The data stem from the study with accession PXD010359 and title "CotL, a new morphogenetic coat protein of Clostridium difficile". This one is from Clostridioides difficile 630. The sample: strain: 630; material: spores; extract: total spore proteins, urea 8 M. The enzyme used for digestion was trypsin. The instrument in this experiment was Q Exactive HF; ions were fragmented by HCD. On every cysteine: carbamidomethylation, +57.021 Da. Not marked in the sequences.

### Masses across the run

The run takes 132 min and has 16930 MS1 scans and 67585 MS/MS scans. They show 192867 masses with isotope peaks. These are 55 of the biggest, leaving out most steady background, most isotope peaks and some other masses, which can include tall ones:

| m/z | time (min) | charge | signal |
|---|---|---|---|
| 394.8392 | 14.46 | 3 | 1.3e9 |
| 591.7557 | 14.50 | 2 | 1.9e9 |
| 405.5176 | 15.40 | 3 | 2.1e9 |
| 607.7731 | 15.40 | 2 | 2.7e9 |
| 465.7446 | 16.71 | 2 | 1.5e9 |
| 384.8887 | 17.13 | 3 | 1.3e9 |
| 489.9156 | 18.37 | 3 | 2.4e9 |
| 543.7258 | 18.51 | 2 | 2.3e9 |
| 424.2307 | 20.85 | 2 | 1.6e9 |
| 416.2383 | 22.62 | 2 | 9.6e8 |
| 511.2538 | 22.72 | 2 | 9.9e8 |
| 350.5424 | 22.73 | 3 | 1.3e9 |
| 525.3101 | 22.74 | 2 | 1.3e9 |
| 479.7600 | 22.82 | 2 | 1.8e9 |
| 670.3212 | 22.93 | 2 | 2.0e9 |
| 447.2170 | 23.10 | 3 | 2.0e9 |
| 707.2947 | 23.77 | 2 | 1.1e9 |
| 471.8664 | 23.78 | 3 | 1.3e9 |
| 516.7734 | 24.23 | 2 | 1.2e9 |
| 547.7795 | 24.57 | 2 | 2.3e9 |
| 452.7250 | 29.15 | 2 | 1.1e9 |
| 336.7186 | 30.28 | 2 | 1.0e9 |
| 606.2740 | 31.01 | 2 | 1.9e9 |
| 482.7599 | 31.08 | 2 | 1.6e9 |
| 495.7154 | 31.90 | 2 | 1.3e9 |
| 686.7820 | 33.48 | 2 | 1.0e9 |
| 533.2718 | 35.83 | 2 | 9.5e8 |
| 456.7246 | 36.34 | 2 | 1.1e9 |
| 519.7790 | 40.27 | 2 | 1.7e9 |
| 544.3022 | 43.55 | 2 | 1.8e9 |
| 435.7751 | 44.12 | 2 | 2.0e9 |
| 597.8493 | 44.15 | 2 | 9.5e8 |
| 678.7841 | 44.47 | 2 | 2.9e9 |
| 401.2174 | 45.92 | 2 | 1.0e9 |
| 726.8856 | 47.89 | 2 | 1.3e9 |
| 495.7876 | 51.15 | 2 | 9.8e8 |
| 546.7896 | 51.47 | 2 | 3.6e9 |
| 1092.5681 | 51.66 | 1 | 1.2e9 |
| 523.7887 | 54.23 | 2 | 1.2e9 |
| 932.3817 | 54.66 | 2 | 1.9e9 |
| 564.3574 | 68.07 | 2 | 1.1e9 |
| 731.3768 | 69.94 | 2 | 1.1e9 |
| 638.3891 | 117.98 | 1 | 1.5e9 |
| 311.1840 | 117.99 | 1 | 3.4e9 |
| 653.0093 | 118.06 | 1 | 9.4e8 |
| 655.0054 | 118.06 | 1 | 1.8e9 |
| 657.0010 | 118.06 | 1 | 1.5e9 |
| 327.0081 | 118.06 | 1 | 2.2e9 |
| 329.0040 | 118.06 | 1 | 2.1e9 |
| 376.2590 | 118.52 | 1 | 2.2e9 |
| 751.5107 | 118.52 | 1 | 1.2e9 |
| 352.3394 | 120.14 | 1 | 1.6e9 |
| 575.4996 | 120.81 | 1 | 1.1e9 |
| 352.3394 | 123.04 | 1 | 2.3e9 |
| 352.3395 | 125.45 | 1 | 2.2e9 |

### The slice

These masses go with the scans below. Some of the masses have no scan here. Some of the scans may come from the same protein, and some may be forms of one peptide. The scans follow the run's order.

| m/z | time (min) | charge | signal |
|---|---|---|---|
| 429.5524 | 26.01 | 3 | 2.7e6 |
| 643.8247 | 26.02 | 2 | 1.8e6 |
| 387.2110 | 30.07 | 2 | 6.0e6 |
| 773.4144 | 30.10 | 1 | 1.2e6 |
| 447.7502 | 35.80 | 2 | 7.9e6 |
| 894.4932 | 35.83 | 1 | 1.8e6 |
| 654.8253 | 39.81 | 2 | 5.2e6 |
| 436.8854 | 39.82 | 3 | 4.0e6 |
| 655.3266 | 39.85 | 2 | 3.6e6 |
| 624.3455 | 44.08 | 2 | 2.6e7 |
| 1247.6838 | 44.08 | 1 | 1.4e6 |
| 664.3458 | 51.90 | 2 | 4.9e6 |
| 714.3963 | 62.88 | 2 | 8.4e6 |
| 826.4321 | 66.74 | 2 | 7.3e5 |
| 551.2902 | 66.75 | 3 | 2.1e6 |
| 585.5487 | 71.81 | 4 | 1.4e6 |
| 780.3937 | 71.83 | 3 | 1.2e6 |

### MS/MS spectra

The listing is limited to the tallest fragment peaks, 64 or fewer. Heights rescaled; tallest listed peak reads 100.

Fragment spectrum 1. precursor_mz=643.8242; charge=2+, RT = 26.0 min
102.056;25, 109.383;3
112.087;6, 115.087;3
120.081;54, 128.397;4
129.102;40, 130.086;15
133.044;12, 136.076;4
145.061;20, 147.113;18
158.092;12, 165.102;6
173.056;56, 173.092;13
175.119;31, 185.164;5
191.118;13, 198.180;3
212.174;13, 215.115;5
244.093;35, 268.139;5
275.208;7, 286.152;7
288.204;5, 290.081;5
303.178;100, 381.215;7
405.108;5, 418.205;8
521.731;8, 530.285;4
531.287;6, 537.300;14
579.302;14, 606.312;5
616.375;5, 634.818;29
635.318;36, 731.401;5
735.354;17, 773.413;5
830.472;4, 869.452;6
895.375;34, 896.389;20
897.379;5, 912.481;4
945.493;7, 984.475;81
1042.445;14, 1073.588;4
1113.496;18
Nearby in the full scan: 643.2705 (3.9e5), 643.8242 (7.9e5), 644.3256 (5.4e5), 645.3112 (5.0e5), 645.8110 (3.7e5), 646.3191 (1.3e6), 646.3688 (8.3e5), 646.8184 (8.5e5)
Annotation: y3 303.178, b8 984.475, p-NH3²⁺ 635.318, b2 244.093, y1 175.119, p-H2O²⁺ 634.818, a1 102.056, y10²⁺ 579.302, y1-NH3 158.092, y4 418.205, y3-NH3 286.152, b7 869.452, y5 531.287, immonium R-NH3 112.087, y2-NH3 215.115, y7 773.413
Top candidate: ENNRELLDAGR - 0.95

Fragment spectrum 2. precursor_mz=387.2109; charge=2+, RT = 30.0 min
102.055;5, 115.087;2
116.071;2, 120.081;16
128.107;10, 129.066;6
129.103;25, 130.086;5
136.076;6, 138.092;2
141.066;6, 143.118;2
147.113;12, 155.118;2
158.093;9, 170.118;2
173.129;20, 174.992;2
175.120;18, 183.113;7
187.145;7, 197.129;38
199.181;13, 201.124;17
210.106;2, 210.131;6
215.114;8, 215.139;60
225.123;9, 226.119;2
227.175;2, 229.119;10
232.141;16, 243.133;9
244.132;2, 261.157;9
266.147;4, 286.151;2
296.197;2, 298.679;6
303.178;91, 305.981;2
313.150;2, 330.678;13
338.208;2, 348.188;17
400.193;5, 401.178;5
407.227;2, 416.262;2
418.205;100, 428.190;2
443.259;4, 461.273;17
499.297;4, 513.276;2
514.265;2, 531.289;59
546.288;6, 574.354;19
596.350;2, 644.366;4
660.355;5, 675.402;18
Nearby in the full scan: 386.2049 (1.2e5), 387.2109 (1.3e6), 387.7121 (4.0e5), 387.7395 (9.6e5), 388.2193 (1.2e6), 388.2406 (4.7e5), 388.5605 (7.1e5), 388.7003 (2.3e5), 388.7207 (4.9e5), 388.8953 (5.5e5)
Compared with scan 1, the neutral mass is about 513.23 Da lighter. Recurring here: that scan's y1, y3, y4 and y5.
Annotation: y4 418.205, y3 303.178, a2 215.139, y5 531.289, y1 175.120, int(LD-CO) 201.124, y2 232.141, int(LL-CO) 199.181, int(LD) 229.119, y1-NH3 158.093, b2 243.133, b2-H2O 225.123, y2-NH3 215.114, int(AG) 129.066, y4-H2O 400.193, a1 102.055, y4-NH3 401.178, y5²⁺ 266.147, y6 644.366, y5-NH3 514.265, y5-H2O 513.276, y3-NH3 286.151, int(LL) 227.175, b3-H2O 338.208
Top candidate: ELLDAGR - 0.99

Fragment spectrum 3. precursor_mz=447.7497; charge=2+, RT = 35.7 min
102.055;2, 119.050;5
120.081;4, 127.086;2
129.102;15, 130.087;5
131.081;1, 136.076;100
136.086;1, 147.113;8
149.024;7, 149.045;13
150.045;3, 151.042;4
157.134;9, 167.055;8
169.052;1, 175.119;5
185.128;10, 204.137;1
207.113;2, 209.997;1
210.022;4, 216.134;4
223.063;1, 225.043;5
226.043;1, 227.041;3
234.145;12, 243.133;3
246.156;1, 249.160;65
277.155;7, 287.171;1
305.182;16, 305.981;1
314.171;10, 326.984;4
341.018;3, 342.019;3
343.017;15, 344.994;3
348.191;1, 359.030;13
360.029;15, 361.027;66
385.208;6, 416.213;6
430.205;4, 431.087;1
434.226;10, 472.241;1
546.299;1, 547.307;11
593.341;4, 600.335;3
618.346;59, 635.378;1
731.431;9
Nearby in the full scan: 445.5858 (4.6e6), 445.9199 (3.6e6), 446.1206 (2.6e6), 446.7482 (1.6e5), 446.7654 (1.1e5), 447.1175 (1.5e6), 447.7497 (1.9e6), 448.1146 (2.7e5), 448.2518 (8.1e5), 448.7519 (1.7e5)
Annotation: immonium Y 136.076, a2 249.160, y6 618.346, y3 305.182, y1-H2O 129.102, y2 234.145, y5 547.307, int(IA) 185.128, int(ALE) 314.171, y4 434.226, int(IA-CO) 157.134, y7 731.431, y1 147.113, b2 277.155, y4-H2O 416.213, int(ALEA) 385.208, y1-NH3 130.087, y2-H2O 216.134, y6-H2O 600.335, int(LE) 243.133, immonium E 102.055, y3-H2O 287.171, b3 348.191
Top candidate: YIALEASK - 0.99

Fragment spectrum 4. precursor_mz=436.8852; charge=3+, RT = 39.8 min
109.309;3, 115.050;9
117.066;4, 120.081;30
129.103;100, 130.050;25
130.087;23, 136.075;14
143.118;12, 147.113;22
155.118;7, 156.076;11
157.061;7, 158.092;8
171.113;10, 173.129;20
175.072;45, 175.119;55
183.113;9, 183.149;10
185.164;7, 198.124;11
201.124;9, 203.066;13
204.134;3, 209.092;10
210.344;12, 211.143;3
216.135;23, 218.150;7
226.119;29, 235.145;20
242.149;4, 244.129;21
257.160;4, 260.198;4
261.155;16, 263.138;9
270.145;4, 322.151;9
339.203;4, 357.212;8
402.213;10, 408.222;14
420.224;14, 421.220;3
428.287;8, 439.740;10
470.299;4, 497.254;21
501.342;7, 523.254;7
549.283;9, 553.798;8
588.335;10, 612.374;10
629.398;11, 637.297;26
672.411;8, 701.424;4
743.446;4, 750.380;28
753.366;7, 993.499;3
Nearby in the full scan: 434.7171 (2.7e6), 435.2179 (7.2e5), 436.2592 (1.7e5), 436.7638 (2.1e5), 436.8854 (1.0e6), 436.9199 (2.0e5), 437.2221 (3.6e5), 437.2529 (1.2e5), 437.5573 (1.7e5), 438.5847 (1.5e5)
Annotation: y1-H2O 129.103, a2 175.072, immonium F 120.081, y6 750.380, y5 637.297, y1-NH3 130.087, y1 147.113, y8²⁺ 497.254, y2-NH3 244.129, y2 261.155, y3 408.222, b2 203.066, y7²⁺ 439.740, y9²⁺ 553.798, int(LDK) 357.212, y4 523.254, int(LDKI) 470.299, y8 993.499
Top candidate: DSLDKINDFNK - 0.99

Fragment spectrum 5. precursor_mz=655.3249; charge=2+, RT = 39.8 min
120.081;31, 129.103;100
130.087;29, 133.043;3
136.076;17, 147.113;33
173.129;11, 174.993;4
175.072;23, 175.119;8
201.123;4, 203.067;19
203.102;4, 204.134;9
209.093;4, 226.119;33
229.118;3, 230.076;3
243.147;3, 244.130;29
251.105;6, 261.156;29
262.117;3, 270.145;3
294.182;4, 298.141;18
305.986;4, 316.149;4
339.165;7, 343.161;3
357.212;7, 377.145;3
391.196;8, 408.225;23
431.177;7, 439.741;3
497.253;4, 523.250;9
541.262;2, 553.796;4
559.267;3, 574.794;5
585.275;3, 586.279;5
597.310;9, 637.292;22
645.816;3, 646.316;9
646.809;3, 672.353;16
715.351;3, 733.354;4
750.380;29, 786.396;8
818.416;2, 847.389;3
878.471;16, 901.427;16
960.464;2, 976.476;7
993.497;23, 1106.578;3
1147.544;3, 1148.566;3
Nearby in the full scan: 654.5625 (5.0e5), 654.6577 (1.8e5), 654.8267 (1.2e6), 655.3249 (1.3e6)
Annotation: y1-H2O 129.103, y1 147.113, immonium F 120.081, y2 261.156, y6 750.380, y1-NH3 130.087, y2-NH3 244.130, y3 408.225, y8 993.497, a2 175.072, y5 637.292, b2 203.067, b3-H2O 298.141, b8 901.427, y7 878.471, b6 672.353, int(SL-CO) 173.129, y4 523.250, y10²⁺ 597.310, p-NH3²⁺ 646.316, y3-NH3 391.196, b7 786.396, b4 431.177, int(LDK) 357.212, y8-NH3 976.476, int(SL) 201.123, y9²⁺ 553.796, y6-NH3 733.354, y8²⁺ 497.253, b3 316.149, y7²⁺ 439.741, y9 1106.578, int(FN) 262.117, int(NDF) 377.145, int(ND) 230.076, p-H2O²⁺ 645.816, int(IND) 343.161, int(LD) 229.118, y2-H2O 243.147, b5 559.267, b5-H2O 541.262
Top candidate: DSLDKINDFNK as its M+1 isotope - 0.99

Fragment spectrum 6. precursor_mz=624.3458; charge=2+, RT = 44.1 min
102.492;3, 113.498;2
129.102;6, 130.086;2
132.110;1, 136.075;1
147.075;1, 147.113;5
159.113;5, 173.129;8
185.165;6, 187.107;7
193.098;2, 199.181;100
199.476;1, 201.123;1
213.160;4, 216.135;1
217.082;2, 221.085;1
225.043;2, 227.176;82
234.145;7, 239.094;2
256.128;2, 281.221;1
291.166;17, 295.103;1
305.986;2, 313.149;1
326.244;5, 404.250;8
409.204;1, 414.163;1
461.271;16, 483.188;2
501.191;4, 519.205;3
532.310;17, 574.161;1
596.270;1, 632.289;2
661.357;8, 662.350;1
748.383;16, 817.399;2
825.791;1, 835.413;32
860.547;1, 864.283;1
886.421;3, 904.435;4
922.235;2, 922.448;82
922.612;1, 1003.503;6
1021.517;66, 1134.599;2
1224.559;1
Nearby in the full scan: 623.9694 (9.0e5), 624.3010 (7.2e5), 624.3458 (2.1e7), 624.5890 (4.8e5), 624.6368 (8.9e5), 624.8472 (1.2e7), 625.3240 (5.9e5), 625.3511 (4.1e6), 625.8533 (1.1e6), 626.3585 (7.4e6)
Annotation: a2 199.181, y10 922.448, b2 227.176, y11 1021.517, y9 835.413, y6 532.310, y3 291.166, y5 461.271, y8 748.383, y7 661.357, y4 404.250, y2 234.145, int(VS) 187.107, int(LV-CO) 185.165, y1-H2O 129.102, y11-H2O 1003.503, b3 326.244, int(VS-CO) 159.113, y1 147.113, y10-H2O 904.435, int(LV) 213.160, y12 1134.599, y1-NH3 130.086, int(SE) 217.082, y9-H2O 817.399, y2-H2O 216.135, y9-H2O²⁺ 409.204
Top candidate: LLVSSSEAGIGSK - 0.99

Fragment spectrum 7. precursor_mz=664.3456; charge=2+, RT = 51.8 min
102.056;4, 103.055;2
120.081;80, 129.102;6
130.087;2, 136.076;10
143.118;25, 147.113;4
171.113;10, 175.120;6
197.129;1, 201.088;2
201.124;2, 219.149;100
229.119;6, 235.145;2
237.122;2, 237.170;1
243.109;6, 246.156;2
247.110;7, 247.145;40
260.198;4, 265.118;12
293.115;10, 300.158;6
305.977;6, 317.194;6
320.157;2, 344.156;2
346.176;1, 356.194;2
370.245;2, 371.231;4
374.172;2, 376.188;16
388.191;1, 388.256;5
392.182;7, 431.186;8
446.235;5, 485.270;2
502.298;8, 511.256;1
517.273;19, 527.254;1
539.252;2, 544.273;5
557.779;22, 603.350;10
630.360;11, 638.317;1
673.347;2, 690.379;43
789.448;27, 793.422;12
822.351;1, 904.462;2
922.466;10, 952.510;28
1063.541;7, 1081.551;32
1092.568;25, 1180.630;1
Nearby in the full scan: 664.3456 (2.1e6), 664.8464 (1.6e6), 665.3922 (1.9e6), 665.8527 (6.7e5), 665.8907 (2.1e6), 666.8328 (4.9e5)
Annotation: a2 219.149, immonium F 120.081, y6 690.379, b2 247.145, y9 1081.551, y8 952.510, y7 789.448, b3 376.188, int(EY-CO) 265.118, y5 603.350, int(EY) 293.115, immonium Y 136.076, y4 502.298, int(STNQ) 431.186, int(VEY) 392.182, y9-H2O 1063.541, int(NQ) 243.109, y1-H2O 129.102, int(VE) 229.119, y3 388.256, y3-NH3 371.231, y1 147.113, immonium E 102.056, y2 260.198, y3-H2O 370.245, b4 539.252, y1-NH3 130.087, int(VEY-H2O) 374.172, y4-NH3 485.270, int(VE-CO) 201.124, int(TNQ) 344.156, y6-NH3 673.347, int(NQL) 356.194, y10 1180.630, a4 511.256, b5 638.317
Top candidate: FVEYVSTNQLK - 0.99

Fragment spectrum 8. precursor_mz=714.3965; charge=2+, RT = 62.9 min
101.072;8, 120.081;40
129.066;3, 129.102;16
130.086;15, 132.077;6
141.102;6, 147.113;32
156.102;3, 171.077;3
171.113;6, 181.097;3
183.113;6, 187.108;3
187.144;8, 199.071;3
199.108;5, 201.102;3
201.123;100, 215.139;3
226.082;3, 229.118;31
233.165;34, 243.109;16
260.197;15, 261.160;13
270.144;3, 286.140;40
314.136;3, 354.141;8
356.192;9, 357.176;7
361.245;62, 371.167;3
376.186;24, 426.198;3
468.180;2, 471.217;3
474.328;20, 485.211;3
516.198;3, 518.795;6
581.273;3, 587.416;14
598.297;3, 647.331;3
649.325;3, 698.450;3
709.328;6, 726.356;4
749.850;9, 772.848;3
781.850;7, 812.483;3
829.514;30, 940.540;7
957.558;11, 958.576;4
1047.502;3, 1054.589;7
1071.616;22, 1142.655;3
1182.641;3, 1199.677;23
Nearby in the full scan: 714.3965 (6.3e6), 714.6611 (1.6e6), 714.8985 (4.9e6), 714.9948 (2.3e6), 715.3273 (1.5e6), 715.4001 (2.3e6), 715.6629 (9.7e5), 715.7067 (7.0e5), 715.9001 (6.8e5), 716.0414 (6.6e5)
Annotation: a2 201.123, y3 361.245, b3 286.140, y1 147.113, b2 229.118, y7 829.514, y11 1199.677, y9 1071.616, y4 474.328, int(NQ) 243.109, y1-H2O 129.102, y1-NH3 130.086, y2 260.197, y5 587.416, int(NQL) 356.192, immonium Q 101.072, int(IT-CO) 187.144, b4 357.176, y8-NH3 940.540, y9-NH3 1054.589, int(IG) 171.113, y11-NH3 1182.641, int(NQNQ) 485.211, int(GA) 129.066, y6-NH3 698.450, y10 1142.655, b5 471.217, int(IT) 215.139, y7-NH3 812.483, int(QNQ) 371.167, b6-H2O 581.273
Top candidate: DIGANQNQLITLK - 0.99

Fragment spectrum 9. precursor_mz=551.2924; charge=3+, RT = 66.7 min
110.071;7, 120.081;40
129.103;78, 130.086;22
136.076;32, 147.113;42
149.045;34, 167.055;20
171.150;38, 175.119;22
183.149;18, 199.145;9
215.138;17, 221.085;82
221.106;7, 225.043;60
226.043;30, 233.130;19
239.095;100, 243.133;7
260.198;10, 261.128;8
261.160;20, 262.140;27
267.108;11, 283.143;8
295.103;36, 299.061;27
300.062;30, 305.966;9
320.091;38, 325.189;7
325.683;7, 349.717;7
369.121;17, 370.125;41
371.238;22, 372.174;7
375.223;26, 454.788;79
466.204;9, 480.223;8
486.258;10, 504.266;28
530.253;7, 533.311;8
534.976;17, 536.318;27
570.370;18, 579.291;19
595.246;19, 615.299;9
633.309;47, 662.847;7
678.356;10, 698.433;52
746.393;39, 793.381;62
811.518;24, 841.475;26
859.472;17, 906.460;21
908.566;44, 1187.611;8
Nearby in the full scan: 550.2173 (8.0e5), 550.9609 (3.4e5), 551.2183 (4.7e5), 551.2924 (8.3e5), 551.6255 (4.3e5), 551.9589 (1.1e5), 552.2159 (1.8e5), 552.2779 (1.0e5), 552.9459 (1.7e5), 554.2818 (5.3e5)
Annotation: y1-H2O 129.103, b7 793.381, y5 633.309, y1 147.113, y6 746.393, a2 171.150, y4 504.266, y2 262.140, y3 375.223, y7-H2O 841.475, y1-NH3 130.086, b8 906.460, b5 579.291, b4²⁺ 233.130, y7 859.472, y4-H2O 486.258, b6 678.356, b2 199.145, y5-H2O 615.299, int(HNVD) 466.204, int(VEHN) 480.223, y10 1187.611, y11²⁺ 662.847, int(LEE) 372.174, immonium H 110.071
Top candidate: VVEHNVDLLEELDK - 0.90

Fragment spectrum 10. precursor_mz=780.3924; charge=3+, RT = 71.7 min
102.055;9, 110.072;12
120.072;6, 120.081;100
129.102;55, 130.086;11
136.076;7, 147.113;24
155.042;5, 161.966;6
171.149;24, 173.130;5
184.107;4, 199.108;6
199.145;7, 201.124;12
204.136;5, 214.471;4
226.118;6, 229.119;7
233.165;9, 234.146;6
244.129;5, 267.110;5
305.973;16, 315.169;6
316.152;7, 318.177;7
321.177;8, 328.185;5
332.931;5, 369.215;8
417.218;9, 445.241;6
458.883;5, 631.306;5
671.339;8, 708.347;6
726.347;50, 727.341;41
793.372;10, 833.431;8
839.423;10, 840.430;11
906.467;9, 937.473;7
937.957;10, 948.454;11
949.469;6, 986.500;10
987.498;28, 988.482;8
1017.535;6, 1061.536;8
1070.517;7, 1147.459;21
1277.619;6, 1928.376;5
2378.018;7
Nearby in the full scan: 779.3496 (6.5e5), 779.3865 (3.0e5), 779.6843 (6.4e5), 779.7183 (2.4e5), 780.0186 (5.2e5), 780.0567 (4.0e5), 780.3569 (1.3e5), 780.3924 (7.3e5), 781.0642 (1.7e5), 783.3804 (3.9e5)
Annotation: y1-H2O 129.102, a2 171.149, y1 147.113, immonium H 110.072, y8 948.454, y1-NH3 130.086, b16-H2O²⁺ 937.957, b7 793.372, b8 906.467, immonium E 102.055, y7²⁺ 417.218, y9 1061.536, y7 833.431, y3 318.177, y18²⁺ 1070.517, y16²⁺ 937.473, b2 199.145, y12-NH3²⁺ 708.347, b11 1277.619, y2-NH3 244.129, b3 328.185
Top candidate: VVEHNVDLLEELDKCVQGNK as its M+1 isotope - 0.99

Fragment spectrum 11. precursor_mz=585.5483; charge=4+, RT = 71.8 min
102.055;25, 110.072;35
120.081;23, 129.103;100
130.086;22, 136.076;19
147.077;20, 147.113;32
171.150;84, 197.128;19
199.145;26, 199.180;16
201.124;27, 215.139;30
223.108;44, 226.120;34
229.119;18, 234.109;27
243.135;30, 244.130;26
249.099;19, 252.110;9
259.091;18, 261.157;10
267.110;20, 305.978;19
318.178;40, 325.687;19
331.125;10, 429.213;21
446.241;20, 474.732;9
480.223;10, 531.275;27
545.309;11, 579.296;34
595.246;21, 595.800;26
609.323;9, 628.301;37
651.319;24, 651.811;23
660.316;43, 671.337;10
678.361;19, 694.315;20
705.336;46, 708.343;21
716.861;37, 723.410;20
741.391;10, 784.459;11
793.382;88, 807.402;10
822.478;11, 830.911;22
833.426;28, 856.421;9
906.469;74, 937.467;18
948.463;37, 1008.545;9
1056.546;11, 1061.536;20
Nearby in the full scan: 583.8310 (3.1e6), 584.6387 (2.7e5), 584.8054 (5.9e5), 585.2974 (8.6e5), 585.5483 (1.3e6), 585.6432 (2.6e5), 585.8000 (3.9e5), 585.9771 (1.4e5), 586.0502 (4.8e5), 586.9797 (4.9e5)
Annotation: y1-H2O 129.103, b7 793.382, a2 171.150, b8 906.469, y6 705.336, y11²⁺ 660.316, y3 318.178, y8 948.463, y12²⁺ 716.861, immonium H 110.072, b5 579.296, y1 147.113, int(LE) 243.135, int(LE-CO) 215.139, y7 833.426, y9²⁺ 531.275, int(VE-CO) 201.124, b2 199.145, y2-NH3 244.130, y10²⁺ 595.800, immonium E 102.055, y11-H2O²⁺ 651.319, y11-NH3²⁺ 651.811, y1-NH3 130.086, y14²⁺ 830.911, y4-NH3 429.213, y12-NH3²⁺ 708.343, y4 446.241, int(EH) 267.110, y9 1061.536, b6 678.361, int(EH-H2O) 249.099, y16²⁺ 937.467, int(EE) 259.091, int(VE) 229.119, y5 545.309, int(VEHN) 480.223, y2 261.157, int(HN) 252.110, y8²⁺ 474.732
Top candidate: VVEHNVDLLEELDKCVQGNK as its M+1 isotope - 0.99

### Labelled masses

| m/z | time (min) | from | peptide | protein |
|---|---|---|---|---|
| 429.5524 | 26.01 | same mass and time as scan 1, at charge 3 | ENNRELLDAGR | Aminotransferase (Q182K1) |
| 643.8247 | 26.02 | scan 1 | ENNRELLDAGR | Aminotransferase (Q182K1) |
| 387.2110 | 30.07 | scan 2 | ELLDAGR | Aminotransferase (Q182K1) |
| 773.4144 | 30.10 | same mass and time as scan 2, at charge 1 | ELLDAGR | Aminotransferase (Q182K1) |
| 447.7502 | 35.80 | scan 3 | YIALEASK | sbcC |
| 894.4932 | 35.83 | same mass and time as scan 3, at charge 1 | YIALEASK | sbcC |
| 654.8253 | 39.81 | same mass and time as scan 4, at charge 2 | DSLDKINDFNK | sbcC |
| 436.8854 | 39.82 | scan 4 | DSLDKINDFNK | sbcC |
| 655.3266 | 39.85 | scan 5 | DSLDKINDFNK as its M+1 isotope | sbcC |
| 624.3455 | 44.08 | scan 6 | LLVSSSEAGIGSK | sbcC |
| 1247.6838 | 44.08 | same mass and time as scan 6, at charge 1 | LLVSSSEAGIGSK | sbcC |
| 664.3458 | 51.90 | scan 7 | FVEYVSTNQLK | sbcC |
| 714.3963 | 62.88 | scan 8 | DIGANQNQLITLK | sbcC |
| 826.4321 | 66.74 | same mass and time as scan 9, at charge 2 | VVEHNVDLLEELDK | sbcC |
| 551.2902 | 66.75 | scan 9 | VVEHNVDLLEELDK | sbcC |
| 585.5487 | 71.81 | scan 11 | VVEHNVDLLEELDKCVQGNK as its M+1 isotope | sbcC |
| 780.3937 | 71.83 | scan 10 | VVEHNVDLLEELDKCVQGNK as its M+1 isotope | sbcC |

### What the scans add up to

- Scans 1 and 2: 2 peptides of Aminotransferase (CD630_25150, Q182K1). These scans cover residues 35-45 of its 542 residues.
- Scans 3, 4, 5, 6, 7, 8, 9, 10 and 11: 7 peptides of Nuclease SbcCD subunit C (sbcC, Q18AP3). These scans cover residues 976-999, 1003-1041 and 1157-1169 of its 1175 residues.